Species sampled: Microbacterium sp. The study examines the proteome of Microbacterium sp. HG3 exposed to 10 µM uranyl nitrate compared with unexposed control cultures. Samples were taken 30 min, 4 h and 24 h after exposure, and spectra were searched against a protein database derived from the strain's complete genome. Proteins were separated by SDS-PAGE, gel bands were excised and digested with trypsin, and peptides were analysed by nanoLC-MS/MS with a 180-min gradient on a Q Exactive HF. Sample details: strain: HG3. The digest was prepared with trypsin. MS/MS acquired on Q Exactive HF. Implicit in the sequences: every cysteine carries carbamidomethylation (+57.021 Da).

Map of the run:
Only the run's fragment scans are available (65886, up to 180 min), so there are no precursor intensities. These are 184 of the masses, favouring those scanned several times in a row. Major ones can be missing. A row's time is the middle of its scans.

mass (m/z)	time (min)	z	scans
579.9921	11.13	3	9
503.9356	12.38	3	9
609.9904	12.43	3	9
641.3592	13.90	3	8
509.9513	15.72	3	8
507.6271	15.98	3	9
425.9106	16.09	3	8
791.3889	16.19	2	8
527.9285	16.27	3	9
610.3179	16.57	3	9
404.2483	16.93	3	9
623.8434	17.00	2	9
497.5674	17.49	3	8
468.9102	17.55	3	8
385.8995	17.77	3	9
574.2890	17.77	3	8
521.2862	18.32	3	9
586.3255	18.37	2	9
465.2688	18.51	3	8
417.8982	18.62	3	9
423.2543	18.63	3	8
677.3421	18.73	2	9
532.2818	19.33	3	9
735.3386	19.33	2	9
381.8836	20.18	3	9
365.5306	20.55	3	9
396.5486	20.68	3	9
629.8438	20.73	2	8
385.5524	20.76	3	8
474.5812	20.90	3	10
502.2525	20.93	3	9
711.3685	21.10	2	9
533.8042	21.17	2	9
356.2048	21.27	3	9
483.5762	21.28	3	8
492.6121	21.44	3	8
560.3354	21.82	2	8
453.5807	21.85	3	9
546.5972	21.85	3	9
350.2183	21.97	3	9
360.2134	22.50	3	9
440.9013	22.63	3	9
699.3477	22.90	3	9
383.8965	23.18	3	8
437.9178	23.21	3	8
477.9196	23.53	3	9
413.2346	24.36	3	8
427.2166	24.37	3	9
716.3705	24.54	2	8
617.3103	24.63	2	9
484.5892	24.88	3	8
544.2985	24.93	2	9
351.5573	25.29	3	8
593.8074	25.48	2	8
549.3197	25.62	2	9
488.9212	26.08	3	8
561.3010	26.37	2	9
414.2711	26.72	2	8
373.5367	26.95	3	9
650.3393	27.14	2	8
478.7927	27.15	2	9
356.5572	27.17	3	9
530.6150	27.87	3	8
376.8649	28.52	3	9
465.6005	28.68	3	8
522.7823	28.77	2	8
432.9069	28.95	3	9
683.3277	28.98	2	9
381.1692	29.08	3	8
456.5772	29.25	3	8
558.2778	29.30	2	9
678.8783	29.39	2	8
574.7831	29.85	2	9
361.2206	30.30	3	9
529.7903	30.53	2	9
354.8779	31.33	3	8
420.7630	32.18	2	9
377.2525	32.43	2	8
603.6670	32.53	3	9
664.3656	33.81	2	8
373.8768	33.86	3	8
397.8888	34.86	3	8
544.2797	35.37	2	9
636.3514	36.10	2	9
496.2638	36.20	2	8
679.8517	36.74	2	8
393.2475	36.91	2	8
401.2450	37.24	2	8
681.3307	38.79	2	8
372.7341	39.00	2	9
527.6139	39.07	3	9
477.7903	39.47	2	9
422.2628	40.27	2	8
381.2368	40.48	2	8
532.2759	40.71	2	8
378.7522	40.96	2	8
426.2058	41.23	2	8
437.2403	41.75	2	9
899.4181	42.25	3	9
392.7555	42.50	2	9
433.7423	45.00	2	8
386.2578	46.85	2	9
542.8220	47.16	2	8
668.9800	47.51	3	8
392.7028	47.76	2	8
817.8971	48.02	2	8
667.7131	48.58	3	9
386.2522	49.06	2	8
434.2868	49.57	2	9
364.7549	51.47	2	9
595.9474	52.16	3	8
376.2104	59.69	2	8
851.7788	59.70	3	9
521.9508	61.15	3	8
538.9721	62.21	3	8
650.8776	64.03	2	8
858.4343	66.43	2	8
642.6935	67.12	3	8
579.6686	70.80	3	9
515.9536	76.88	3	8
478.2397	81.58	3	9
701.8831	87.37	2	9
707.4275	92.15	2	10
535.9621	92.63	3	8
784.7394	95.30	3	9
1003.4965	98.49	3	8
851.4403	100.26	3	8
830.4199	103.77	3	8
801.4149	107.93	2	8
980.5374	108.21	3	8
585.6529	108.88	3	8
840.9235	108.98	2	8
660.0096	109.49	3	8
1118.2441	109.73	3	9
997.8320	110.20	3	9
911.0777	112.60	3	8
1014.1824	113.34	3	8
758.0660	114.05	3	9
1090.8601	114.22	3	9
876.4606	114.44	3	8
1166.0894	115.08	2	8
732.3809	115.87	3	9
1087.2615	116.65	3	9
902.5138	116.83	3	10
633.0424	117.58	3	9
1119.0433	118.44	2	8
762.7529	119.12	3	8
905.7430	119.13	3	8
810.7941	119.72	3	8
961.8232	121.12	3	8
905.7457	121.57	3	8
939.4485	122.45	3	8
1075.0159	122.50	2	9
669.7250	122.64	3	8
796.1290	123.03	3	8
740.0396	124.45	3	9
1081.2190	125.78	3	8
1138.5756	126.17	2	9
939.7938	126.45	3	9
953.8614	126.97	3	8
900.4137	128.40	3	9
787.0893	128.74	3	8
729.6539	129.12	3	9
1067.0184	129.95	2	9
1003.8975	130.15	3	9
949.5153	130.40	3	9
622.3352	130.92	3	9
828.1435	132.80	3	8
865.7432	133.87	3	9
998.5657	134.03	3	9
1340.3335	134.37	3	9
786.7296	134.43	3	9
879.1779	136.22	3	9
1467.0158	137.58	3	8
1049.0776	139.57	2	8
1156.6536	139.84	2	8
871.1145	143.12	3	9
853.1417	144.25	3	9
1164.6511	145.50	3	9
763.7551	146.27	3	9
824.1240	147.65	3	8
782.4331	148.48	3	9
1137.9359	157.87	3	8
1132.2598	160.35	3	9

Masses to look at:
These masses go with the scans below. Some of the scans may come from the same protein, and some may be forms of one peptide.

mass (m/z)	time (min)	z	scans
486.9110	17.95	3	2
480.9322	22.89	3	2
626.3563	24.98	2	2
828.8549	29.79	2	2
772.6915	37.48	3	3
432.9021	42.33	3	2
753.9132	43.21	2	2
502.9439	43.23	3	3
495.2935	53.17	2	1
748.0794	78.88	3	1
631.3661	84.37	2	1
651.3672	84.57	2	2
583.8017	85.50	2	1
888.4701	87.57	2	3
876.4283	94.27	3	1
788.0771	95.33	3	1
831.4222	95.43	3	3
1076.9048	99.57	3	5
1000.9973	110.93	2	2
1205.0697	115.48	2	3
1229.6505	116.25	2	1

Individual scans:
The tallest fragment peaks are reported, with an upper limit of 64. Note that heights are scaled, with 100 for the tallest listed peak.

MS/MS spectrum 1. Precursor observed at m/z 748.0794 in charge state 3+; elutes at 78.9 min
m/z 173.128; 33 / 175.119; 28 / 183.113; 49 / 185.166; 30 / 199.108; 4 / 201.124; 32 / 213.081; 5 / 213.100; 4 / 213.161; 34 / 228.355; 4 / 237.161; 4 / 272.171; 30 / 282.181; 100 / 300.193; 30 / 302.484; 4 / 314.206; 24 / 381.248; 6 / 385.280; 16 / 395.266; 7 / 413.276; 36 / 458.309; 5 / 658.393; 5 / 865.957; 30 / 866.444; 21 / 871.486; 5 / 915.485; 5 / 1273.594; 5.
Fragment assignments: 282.181 b3-H2O | 183.113 b2-H2O | 413.276 b4 | 213.161 int. VI | 173.128 a2 | 201.124 b2 | 865.957 y15++ | 300.193 b3 | 185.166 int. VI-CO | 175.119 y1 | 314.206 int. TVI | 385.280 a4 | 395.266 b4-H2O | 871.486 y8 | 458.309 y4 | 915.485 y16++ | 658.393 y6 | 199.108 int. PT
Peptide candidates:
* VTVIVPTFNERDNVAELVAR [0.90]

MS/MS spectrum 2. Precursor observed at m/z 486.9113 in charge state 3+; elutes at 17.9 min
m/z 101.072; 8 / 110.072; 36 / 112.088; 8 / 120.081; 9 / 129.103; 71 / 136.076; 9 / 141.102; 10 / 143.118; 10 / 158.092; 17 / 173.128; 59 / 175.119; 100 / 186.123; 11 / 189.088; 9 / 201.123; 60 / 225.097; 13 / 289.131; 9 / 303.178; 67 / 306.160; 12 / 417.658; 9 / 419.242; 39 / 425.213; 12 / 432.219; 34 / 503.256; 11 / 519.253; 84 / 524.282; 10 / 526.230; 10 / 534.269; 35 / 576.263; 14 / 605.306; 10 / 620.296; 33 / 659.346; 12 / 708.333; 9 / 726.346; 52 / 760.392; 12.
Fragment assignments: 175.119 y1 | 519.253 y5 | 303.178 y3 | 201.123 b2 | 173.128 a2 | 726.346 b7 | 110.072 H immonium | 432.219 y4 | 620.296 y6 | 158.092 y1-NH3 | 225.097 int. SH | 306.160 b6++ | 425.213 b4 | 524.282 b5 | 189.088 int. TS | 708.333 b7-H2O | 112.088 R-NH3 immonium
Peptide candidates:
* SLSHVSDITSEGAR [0.99]

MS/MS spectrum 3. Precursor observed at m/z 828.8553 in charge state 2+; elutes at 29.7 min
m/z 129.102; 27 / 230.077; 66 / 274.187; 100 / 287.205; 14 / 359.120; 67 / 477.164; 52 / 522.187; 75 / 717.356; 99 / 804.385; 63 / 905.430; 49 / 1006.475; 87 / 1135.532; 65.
Fragment assignments: 274.187 y2 | 717.356 y7 | 1006.475 y10 | 522.187 b4 | 359.120 b3 | 230.077 int. DN | 1135.532 y11 | 804.385 y8 | 905.430 y9
Peptide candidates:
* (ac)-SDNYETTSPSGSDVR [0.99]

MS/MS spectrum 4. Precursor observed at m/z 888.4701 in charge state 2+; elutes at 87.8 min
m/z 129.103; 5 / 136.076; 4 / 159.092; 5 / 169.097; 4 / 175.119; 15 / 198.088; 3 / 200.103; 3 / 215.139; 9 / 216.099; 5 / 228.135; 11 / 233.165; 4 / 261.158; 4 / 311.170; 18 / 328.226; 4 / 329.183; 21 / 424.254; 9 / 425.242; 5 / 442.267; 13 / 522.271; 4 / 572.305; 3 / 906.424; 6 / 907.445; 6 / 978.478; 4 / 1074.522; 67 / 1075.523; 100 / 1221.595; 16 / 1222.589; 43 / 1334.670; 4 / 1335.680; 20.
Fragment assignments: 1074.522 y10 | 329.183 b3 | 311.170 b3-H2O | 1221.595 y11 | 175.119 y1 | 442.267 b4 | 228.135 b2 | 215.139 int. TL | 424.254 b4-H2O | 906.424 y8 | 425.242 b4-NH3 | 216.099 int. NT | 1334.670 y12 | 261.158 int. LF | 328.226 int. TLL | 233.165 int. LF-CO | 169.097 int. PA | 522.271 y4 | 198.088 int. NT-H2O
Peptide candidates:
* LNTLLFPAPSAEFAER [0.99]

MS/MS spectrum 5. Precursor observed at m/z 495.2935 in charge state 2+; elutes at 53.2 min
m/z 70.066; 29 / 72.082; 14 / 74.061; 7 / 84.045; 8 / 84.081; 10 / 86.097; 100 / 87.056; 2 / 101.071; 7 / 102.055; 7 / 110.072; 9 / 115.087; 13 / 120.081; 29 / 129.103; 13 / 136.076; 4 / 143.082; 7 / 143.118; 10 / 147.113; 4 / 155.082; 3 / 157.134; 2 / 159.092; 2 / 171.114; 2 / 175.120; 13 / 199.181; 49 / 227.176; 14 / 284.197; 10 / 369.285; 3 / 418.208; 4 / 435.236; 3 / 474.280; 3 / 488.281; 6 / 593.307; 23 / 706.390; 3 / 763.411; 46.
Fragment assignments: 86.097 L/I immonium | 199.181 a2 | 763.411 y7 | 70.066 P immonium | 593.307 y5 | 227.176 b2 | 175.120 y1 | 284.197 b3 | 143.118 int. LG-CO | 74.061 T immonium | 418.208 y3-NH3 | 136.076 Y immonium | 706.390 y6 | 435.236 y3 | 171.114 int. LG
Peptide candidates:
* LLGIGTPYR [0.99]

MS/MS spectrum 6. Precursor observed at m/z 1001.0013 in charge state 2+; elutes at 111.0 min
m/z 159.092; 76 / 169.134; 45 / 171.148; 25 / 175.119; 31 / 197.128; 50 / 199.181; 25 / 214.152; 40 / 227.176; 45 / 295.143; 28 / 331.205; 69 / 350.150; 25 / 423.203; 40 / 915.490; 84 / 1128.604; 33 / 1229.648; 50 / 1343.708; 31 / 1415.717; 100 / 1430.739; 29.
Fragment assignments: 1415.717 y13 | 915.490 y9 | 159.092 W immonium | 1229.648 y12 | 423.203 b3 | 1128.604 y11 | 175.119 y1 | 295.143 b2 | 350.150 int. YW
Peptide candidates:
* FFQYWTNVDAELGAALR [0.90]

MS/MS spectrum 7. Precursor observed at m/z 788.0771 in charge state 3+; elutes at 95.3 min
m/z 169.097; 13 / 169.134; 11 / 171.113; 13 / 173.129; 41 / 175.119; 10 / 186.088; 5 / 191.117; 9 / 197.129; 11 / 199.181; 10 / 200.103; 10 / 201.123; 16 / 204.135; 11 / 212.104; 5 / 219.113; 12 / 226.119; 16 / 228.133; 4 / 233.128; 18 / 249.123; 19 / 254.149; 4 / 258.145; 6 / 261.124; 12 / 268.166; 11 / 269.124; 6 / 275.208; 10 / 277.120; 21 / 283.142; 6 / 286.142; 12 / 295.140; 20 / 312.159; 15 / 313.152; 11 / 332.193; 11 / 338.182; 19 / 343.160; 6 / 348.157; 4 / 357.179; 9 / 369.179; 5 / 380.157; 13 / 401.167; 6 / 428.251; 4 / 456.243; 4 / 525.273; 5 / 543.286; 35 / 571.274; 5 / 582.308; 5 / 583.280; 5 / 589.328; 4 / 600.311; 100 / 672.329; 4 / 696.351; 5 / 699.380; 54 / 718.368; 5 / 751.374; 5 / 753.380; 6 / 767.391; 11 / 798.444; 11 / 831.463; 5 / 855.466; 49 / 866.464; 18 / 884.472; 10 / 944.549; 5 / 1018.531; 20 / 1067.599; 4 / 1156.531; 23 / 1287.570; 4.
Fragment assignments: 600.311 y7 | 699.380 y8 | 855.466 y10 | 173.129 int. TV-CO | 543.286 y6 | 1018.531 y11 | 866.464 b9-H2O | 226.119 int. PAG | 201.123 int. TV | 171.113 b2 | 169.097 int. PA | 286.142 b3 | 204.135 y2 | 197.129 int. VP | 332.193 y4 | 169.134 int. VP-CO | 767.391 b8-H2O | 798.444 y9 | 268.166 int. VPA | 313.152 int. PAGS | 884.472 b9 | 343.160 b4 | 269.124 int. GPN | 401.167 int. DGID | 258.145 a3 | 212.104 int. PN | 571.274 b6 | 583.280 y7-NH3 | 186.088 int. GAG | 456.243 b5 | 428.251 a5 | 254.149 int. VGP
Peptide candidates:
* AVDGIDLTVPAGSFYGVVGPNGAGK with an M+1 precursor [0.99]
Protein: ATP-binding cassette domain-containing protein (PWF71_05685, A0AAJ5VDD9, Microbacterium maritypicum)

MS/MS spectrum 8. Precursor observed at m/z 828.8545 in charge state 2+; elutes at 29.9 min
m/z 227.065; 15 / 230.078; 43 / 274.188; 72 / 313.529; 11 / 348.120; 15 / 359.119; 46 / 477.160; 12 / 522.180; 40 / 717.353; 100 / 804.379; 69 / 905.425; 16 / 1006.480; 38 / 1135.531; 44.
The same precursor as scan 3 and at about the same time. The peaks in common include that scan's b3, b4, y2, y7, y8, y9, y10 and y11.
Fragment assignments: 717.353 y7 | 274.188 y2 | 804.379 y8 | 359.119 b3 | 1135.531 y11 | 230.078 int. DN | 522.180 b4 | 1006.480 y10 | 905.425 y9 | 227.065 b2-H2O
Peptide candidates:
* (ac)-SDNYETTSPSGSDVR [0.99]

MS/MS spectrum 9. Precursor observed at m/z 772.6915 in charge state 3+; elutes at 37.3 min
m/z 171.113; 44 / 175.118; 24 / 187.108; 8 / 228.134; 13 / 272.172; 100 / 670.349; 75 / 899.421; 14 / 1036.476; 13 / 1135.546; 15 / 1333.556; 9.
Fragment assignments: 272.172 y2 | 670.349 y6 | 171.113 b2 | 175.118 y1 | 1135.546 y10 | 899.421 y8 | 1036.476 y9 | 228.134 b3 | 187.108 int. SV
Peptide candidates:
* LGGSSVEVCYEVHNDPTAEPR [0.90]

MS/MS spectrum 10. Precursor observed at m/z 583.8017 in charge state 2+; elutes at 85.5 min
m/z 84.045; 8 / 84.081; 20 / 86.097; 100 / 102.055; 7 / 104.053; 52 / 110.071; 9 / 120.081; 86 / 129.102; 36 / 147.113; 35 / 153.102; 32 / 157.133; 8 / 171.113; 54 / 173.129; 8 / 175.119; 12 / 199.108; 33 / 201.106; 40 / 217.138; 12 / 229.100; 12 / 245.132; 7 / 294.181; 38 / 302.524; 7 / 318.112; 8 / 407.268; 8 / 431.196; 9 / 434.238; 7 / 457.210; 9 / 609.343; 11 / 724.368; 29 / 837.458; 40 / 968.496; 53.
Fragment assignments: 86.097 L/I immonium | 120.081 F immonium | 171.113 a2 | 968.496 y8 | 104.053 M immonium | 201.106 int. PM-CO | 837.458 y7 | 294.181 y2 | 129.102 y1-H2O | 147.113 y1 | 199.108 b2 | 724.368 y6 | 84.081 K-NH3 immonium | 217.138 int. ML-CO | 229.100 int. PM | 609.343 y5 | 431.196 int. LDMA | 457.210 int. PMLD | 318.112 int. DMA | 407.268 y3 | 245.132 int. ML
Peptide candidates:
* TPMLDMALFK [0.99]

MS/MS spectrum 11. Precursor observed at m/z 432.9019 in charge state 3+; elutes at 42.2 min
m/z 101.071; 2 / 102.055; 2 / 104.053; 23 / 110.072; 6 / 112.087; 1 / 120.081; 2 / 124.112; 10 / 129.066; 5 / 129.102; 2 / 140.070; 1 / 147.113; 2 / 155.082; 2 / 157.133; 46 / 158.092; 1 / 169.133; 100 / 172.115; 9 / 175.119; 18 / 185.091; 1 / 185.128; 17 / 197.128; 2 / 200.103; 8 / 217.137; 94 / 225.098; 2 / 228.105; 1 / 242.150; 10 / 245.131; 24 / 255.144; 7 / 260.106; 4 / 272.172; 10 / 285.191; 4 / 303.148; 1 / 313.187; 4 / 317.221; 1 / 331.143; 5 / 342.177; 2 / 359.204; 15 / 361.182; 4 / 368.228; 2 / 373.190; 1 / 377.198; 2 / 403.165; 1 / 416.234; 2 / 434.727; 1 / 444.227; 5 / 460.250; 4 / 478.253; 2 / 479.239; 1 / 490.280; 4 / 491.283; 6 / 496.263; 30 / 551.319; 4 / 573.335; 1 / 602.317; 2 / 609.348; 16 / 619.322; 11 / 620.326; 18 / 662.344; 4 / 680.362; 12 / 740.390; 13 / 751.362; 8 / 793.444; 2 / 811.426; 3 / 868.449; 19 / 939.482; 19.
Fragment assignments: 217.137 a2 | 157.133 int. LA-CO | 496.263 y4 | 245.131 b2 | 104.053 M immonium | 868.449 y8 | 939.482 y9 | 175.119 y1 | 185.128 int. LA | 609.348 y5 | 359.204 y3 | 740.390 y6 | 272.172 y2 | 242.150 int. LAG | 200.103 int. AGA | 255.144 y2-NH3 | 110.072 H immonium | 331.143 int. AGAM | 129.066 int. AG | 260.106 int. GAM | 313.187 int. LAGA | 811.426 y7 | 101.071 int. AG-CO | 225.098 int. HS | 478.253 y4-H2O | 342.177 y3-NH3 | 185.091 int. SP | 434.727 y8++ | 158.092 y1-NH3 | 373.190 int. MLAG | 479.239 y4-NH3 | 112.087 R-NH3 immonium
Peptide candidates:
* IMLAGAMIHSPR [0.99]
Protein: ATP-binding cassette domain-containing protein (PWF71_05685, A0AAJ5VDD9, Microbacterium maritypicum)

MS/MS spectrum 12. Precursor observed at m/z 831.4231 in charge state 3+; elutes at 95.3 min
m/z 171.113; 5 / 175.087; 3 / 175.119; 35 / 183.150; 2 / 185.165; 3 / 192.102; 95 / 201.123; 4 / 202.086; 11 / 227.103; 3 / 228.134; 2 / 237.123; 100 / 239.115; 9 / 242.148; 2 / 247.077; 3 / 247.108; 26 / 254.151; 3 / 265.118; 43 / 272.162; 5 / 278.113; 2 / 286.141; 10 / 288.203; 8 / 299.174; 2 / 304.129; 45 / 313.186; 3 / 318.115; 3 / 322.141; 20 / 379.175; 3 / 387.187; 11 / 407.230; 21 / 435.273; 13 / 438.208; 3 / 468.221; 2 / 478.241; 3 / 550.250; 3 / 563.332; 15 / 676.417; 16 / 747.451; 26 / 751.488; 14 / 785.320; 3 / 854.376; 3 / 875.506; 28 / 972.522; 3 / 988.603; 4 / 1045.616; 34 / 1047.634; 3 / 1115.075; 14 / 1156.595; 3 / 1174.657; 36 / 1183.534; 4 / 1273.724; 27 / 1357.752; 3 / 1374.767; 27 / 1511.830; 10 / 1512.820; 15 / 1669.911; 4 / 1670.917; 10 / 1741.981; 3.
Fragment assignments: 237.123 a2 | 304.129 b3-H2O | 265.118 b2 | 1174.657 y10 | 175.119 y1 | 1045.616 y9 | 875.506 y7 | 1273.724 y11 | 1374.767 y12 | 747.451 y6 | 247.108 b2-H2O | 322.141 b3 | 676.417 y5 | 563.332 y4 | 1512.820 y13 M+1 | 435.273 y3 | 387.187 int. TGLD | 286.141 int. GLD | 1511.830 y13 | 239.115 int. TH | 288.203 y2 | 171.113 int. GL | 272.162 int. TGL | 988.603 y8 | 1669.911 y15 | 201.123 int. TV | 1156.595 y22-NH3++ | 247.077 int. DM | 318.115 int. DMA | 550.250 b5 | 1357.752 y12-NH3 | 254.151 int. TGL-H2O | 313.186 int. LQA | 299.174 int. GLQ | 242.148 int. LQ
Peptide candidates:
* YTGLDMAAGTHTVEGLQALQFLR [0.99]

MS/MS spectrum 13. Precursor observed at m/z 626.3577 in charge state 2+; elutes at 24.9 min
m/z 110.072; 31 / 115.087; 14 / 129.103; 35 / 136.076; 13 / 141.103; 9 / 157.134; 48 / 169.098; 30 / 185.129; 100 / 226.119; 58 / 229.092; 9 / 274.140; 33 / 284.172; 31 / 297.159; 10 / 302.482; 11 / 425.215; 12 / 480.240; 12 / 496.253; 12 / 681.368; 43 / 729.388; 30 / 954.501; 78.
Fragment assignments: 185.129 b2 | 954.501 y10 | 226.119 int. PQ | 157.134 a2 | 274.140 y3 | 169.098 int. PA | 729.388 y8 | 425.215 int. PQAQ | 496.253 int. PQAQA | 141.103 int. PA-CO
Peptide candidates:
* ALIPQAQAGKPAS [0.90]

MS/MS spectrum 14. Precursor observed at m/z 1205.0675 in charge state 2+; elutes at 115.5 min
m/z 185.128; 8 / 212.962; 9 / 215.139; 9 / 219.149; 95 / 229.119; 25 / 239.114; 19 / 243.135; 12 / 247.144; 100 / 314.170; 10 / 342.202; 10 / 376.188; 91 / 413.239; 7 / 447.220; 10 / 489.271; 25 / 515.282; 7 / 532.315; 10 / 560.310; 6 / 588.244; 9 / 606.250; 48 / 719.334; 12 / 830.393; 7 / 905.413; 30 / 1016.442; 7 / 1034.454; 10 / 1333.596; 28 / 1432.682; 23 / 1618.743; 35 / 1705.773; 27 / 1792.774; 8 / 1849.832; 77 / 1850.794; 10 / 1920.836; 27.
Fragment assignments: 247.144 b2 | 219.149 a2 | 376.188 b3 | 1849.832 y17 | 606.250 y5 | 1618.743 y14 | 905.413 y7 | 1333.596 y11 | 1920.836 y18 | 1705.773 y15 | 229.119 int. VE | 489.271 b4 | 1432.682 y12 | 239.114 int. HT | 719.334 y6 | 243.135 int. EL | 532.315 a5 | 342.202 int. VEL | 314.170 int. ELA | 1034.454 y8 | 588.244 y5-H2O | 215.139 int. EL-CO | 185.128 int. LA | 1792.774 y16 | 413.239 int. VELA | 1016.442 y8-H2O | 830.393 b9-H2O | 560.310 b5
Peptide candidates:
* FVELAGSSGEVEGLEWLHTFSD [0.99]
Protein: ATP-binding cassette domain-containing protein (PWF71_05685, A0AAJ5VDD9, Microbacterium maritypicum)

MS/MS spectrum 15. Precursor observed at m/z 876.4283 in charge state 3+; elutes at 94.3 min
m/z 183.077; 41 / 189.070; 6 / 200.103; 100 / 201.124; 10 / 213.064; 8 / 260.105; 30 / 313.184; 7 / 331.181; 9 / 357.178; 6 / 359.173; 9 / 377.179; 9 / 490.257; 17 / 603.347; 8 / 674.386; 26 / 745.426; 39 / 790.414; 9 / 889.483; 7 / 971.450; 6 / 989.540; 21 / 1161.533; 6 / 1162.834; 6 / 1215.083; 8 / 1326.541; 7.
Fragment assignments: 200.103 b2 | 183.077 b2-NH3 | 745.426 y7 | 674.386 y6 | 989.540 y9 | 490.257 y4 | 201.124 int. LS | 377.179 y3 | 359.173 y3-H2O | 603.347 y5 | 313.184 b3
Peptide candidates:
* AQLSAATTERESDYDMLAALLSDR [0.90]

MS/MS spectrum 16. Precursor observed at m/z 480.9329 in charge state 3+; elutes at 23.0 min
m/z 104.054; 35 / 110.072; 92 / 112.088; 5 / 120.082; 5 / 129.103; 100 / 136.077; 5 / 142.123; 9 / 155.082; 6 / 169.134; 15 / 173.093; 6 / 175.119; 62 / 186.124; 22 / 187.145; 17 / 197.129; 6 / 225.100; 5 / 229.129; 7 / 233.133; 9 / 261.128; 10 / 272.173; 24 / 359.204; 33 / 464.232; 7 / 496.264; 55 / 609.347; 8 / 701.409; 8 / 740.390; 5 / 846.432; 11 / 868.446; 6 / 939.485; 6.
Against scan 11, the neutral mass is about 144.09 Da heavier. Shared peaks include that scan's y1, y2, y3, y4, y5, y6, y8 and y9.
Fragment assignments: 110.072 H immonium | 175.119 y1 | 496.264 y4 | 104.054 M immonium | 359.204 y3 | 272.173 y2 | 261.128 int. IM(ox) | 233.133 int. IM(ox)-CO | 701.409 b7 | 609.347 y5 | 939.485 y9 | 868.446 y8 | 112.088 R-NH3 immonium | 740.390 y6 | 225.100 int. HS
Peptide candidates:
* KIM(ox)LAGAMIHSPR [0.99]
Protein: ATP-binding cassette domain-containing protein (PWF71_05685, A0AAJ5VDD9, Microbacterium maritypicum)

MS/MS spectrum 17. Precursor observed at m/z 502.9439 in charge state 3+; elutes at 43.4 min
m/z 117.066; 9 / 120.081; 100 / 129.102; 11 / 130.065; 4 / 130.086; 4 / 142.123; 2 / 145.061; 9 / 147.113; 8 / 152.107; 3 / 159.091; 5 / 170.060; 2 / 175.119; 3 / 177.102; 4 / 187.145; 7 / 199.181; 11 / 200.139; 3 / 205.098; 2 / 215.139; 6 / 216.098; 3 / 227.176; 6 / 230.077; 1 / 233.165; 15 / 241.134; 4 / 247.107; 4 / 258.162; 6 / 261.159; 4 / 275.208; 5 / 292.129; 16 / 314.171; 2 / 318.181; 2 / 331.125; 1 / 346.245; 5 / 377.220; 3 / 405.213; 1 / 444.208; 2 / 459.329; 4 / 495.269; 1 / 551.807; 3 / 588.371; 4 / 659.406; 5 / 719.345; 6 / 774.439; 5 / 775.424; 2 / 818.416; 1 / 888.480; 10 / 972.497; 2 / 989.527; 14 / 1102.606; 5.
Fragment assignments: 120.081 F immonium | 292.129 b3 | 233.165 int. FI-CO | 989.527 y9 | 199.181 int. IL-CO | 129.102 y1-H2O | 888.480 y8 | 145.061 b2 | 117.066 a2 | 147.113 y1 | 187.145 int. LT-CO | 215.139 int. LT | 227.176 int. IL | 1102.606 y10 | 275.208 y2 | 774.439 y7 | 659.406 y6 | 346.245 y3 | 588.371 y5 | 261.159 int. FI | 459.329 y4 | 130.086 y1-NH3 | 177.102 int. GF-CO | 377.220 a4 | 200.139 int. AK | 216.098 int. TN | 551.807 y10++ | 318.181 int. GFI | 444.208 int. LTND | 205.098 int. GF | 972.497 y9-NH3 | 314.171 int. AEL | 495.269 y9++ | 230.077 int. ND | 331.125 int. TND | 405.213 b4
Peptide candidates:
* SGFILTNDAELAKK [0.99]

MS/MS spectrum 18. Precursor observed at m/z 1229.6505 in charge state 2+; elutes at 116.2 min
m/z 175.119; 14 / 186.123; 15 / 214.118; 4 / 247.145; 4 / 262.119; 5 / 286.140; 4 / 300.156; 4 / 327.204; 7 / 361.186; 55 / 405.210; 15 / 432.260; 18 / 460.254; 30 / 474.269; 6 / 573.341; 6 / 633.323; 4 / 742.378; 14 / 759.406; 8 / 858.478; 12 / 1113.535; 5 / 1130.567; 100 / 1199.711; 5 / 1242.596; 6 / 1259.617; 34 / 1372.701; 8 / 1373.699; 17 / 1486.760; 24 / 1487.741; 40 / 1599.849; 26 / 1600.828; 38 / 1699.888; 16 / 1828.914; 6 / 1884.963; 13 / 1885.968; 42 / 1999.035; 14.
Fragment assignments: 1130.567 y10 | 361.186 b3 | 1885.968 y17 M+1 | 1259.617 y11 | 460.254 b4 | 432.260 a4 | 1373.699 y12 M+1 | 186.123 int. NV-CO | 405.210 y3 | 175.119 y1 | 742.378 b7-NH3 | 1884.963 y17 | 858.478 b8 | 759.406 b7 | 1372.701 y12 | 327.204 int. NVI | 1242.596 y11-NH3 | 474.269 int. FNVI | 573.341 b5 | 262.119 int. FN | 1113.535 y10-NH3 | 633.323 y5 | 247.145 b2 | 300.156 int. IGE | 286.140 int. GEV | 214.118 int. NV
Peptide candidates:
* VFNVIGEVLNLEPGETIEVTER with an M+1 precursor [0.90]
Protein: F0F1 ATP synthase subunit beta (atpD, A0ACD4B2A3, Microbacterium maritypicum)

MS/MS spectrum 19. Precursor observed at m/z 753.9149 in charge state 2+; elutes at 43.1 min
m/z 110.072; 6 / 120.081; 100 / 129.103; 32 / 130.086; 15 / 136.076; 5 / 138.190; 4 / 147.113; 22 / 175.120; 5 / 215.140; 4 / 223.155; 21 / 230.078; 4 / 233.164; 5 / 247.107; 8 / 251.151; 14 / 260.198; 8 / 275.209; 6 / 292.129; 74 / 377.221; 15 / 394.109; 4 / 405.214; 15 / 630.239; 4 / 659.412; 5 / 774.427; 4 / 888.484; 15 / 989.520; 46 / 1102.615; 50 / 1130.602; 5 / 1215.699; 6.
Same neutral mass as scan 17, in a different charge state and at about the same time. The peaks in common include scan 17's b3, b4, y1, y2, y6, y8, y9 and y10.
Fragment assignments: 120.081 F immonium | 292.129 b3 | 1102.615 y10 | 989.520 y9 | 129.103 y1-H2O | 147.113 y1 | 888.484 y8 | 130.086 y1-NH3 | 405.214 b4 | 377.221 a4 | 1215.699 y11 | 275.209 y2 | 659.412 y6 | 230.078 int. ND | 215.140 int. LT
Peptide candidates:
* SGFILTNDAELAKK [0.99]

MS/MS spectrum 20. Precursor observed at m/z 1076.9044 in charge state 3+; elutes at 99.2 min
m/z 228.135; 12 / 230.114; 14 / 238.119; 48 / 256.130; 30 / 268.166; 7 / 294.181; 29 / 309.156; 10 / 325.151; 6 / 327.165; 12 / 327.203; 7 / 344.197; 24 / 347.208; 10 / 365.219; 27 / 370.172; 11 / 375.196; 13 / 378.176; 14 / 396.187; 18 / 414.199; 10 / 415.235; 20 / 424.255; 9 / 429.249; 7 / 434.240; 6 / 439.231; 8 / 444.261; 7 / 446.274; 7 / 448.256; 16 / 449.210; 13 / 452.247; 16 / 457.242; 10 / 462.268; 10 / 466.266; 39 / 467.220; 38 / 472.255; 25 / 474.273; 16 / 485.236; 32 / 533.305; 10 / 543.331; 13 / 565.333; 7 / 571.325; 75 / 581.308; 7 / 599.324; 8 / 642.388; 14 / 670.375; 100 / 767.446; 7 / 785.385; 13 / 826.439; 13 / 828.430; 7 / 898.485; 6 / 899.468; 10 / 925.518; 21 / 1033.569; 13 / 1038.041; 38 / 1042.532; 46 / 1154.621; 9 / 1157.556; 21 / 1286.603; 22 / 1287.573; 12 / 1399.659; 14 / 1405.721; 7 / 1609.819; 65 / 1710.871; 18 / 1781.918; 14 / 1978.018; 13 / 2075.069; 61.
Fragment assignments: 670.375 y6 | 571.325 int. PVFAGV | 1609.819 y15 | 2075.069 y20 | 238.119 int. APS-H2O | 1042.532 y10 | 466.266 int. PPVAT | 1038.041 y20++ | 467.220 b6-H2O | 485.236 b6 | 256.130 int. APS | 294.181 int. VPP | 365.219 int. PPVA | 472.255 int. PVFAG | 344.197 int. PVF | 1286.603 y12 | 1157.556 y11 | 415.235 int. APVF | 396.187 b5-H2O | 1710.871 y16 | 452.247 int. PSAPV | 1781.918 y17 | 1399.659 y13 | 230.114 b3 | 785.385 y7 | 1978.018 y19 | 327.165 b4 | 228.135 int. AGV | 414.199 b5 | 533.305 y5 | 899.468 b10 | 309.156 b4-H2O | 457.242 a6 | 462.268 y4 | 1154.621 b13 | 599.324 int. PSAPVF | 828.430 b9 | 444.261 y4-H2O | 327.203 int. AGVV | 268.166 int. APV | 898.485 y8
Peptide candidates:
* SAAPSAPVFAGVVPPVATPLLEDGSIDHASLSR [0.99]

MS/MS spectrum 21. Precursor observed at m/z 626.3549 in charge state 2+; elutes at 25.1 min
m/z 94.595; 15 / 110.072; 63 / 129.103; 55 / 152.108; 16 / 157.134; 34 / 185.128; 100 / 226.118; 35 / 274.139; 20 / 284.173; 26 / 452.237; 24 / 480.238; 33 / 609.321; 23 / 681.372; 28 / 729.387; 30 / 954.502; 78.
The same precursor as scan 13 and at about the same time. The peaks in common include scan 13's b2, y3, y8 and y10.
Fragment assignments: 185.128 b2 | 954.502 y10 | 226.118 int. PQ | 157.134 a2 | 729.387 y8 | 274.139 y3
Peptide candidates:
* ALIPQAQAGKPAS [0.90]

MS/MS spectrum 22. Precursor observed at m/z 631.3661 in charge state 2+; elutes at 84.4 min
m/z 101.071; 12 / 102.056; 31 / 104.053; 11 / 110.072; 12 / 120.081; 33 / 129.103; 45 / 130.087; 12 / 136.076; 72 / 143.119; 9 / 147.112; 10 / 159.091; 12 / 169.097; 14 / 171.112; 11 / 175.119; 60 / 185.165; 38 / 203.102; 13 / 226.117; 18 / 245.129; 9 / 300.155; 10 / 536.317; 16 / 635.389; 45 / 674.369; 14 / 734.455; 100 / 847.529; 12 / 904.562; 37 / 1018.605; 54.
Fragment assignments: 734.455 y6 | 175.119 y1 | 1018.605 y9 | 635.389 y5 | 904.562 y8 | 120.081 F immonium | 226.117 b3-H2O | 536.317 y4 | 171.112 int. GI | 143.119 int. GI-CO
Peptide candidates:
* GSVNGIVVTLFR [0.99]

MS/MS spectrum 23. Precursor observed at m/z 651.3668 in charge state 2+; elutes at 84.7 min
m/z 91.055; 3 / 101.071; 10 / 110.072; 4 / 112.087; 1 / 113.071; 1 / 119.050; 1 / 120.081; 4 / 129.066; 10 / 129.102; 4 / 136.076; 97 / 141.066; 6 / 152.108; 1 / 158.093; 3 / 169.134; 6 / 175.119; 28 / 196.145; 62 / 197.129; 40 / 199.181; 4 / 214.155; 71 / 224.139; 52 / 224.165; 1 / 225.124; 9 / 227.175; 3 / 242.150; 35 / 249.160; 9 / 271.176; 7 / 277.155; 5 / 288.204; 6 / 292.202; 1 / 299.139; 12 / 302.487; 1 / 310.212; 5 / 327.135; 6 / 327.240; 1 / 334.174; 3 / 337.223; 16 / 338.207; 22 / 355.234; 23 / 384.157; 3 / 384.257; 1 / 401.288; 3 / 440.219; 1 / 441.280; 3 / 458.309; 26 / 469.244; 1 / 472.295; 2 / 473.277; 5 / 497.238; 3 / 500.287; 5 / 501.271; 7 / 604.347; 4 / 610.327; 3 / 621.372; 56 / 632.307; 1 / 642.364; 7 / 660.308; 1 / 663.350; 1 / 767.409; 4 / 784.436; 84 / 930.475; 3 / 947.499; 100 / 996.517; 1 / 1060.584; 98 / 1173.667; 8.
Fragment assignments: 947.499 y7 | 1060.584 y8 | 136.076 Y immonium | 784.436 y6 | 214.155 a2 | 621.372 y5 | 224.139 b2-H2O | 242.150 b2 | 175.119 y1 | 458.309 y4 | 355.234 b3 | 338.207 b3-NH3 | 337.223 b3-H2O | 299.139 int. YY-CO | 101.071 a1 | 249.160 int. LY-CO | 225.124 b2-NH3 | 1173.667 y9 | 271.176 y2-NH3 | 501.271 b4-NH3 | 642.364 prec-H2O++ | 288.204 y2 | 327.135 int. YY | 500.287 b4-H2O | 277.155 int. LY | 604.347 y5-NH3 | 767.409 y6-NH3 | 199.181 int. LL-CO | 401.288 y3 | 158.093 y1-NH3 | 334.174 int. YGL | 384.157 int. YYG | 227.175 int. LL | 441.280 y4-NH3 | 930.475 y7-NH3 | 497.238 int. YYGL | 440.219 int. LYY | 112.087 R-NH3 immonium | 663.350 b5-H2O | 996.517 b8-H2O | 327.240 a3 | 384.257 y3-NH3
Peptide candidates:
* QLLYYYGLLR [0.99]
Protein: ATP-binding cassette domain-containing protein (PWF71_05685, A0AAJ5VDD9, Microbacterium maritypicum)

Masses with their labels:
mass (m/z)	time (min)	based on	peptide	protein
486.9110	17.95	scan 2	SLSHVSDITSEGAR	-
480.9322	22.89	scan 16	KIM(ox)LAGAMIHSPR	ATP-binding cassette domain-containing protein (A0AAJ5VDD9)
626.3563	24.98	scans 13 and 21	ALIPQAQAGKPAS	-
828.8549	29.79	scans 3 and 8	(ac)-SDNYETTSPSGSDVR	-
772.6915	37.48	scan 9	LGGSSVEVCYEVHNDPTAEPR	-
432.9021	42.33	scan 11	IMLAGAMIHSPR	ATP-binding cassette domain-containing protein (A0AAJ5VDD9)
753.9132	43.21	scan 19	SGFILTNDAELAKK	-
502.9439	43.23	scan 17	SGFILTNDAELAKK	-
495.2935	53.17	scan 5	LLGIGTPYR	-
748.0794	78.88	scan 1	VTVIVPTFNERDNVAELVAR	-
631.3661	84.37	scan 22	GSVNGIVVTLFR	-
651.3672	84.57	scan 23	QLLYYYGLLR	ATP-binding cassette domain-containing protein (A0AAJ5VDD9)
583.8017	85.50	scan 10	TPMLDMALFK	-
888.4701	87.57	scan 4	LNTLLFPAPSAEFAER	-
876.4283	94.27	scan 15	AQLSAATTERESDYDMLAALLSDR	-
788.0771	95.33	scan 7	AVDGIDLTVPAGSFYGVVGPNGAGK with an M+1 precursor	ATP-binding cassette domain-containing protein (A0AAJ5VDD9)
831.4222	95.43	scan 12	YTGLDMAAGTHTVEGLQALQFLR	-
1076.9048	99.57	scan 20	SAAPSAPVFAGVVPPVATPLLEDGSIDHASLSR	-
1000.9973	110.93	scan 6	FFQYWTNVDAELGAALR	-
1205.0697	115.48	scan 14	FVELAGSSGEVEGLEWLHTFSD	ATP-binding cassette domain-containing protein (A0AAJ5VDD9)
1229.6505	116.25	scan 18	VFNVIGEVLNLEPGETIEVTER with an M+1 precursor	atpD

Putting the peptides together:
- Scans 7, 11, 14, 16 and 23: 5 peptides of ATP-binding cassette domain-containing protein (PWF71_05685, A0AAJ5VDD9, Microbacterium maritypicum). These scans cover residues 412-436, 489-498, 536-548 and 625-646 of its 646 residues.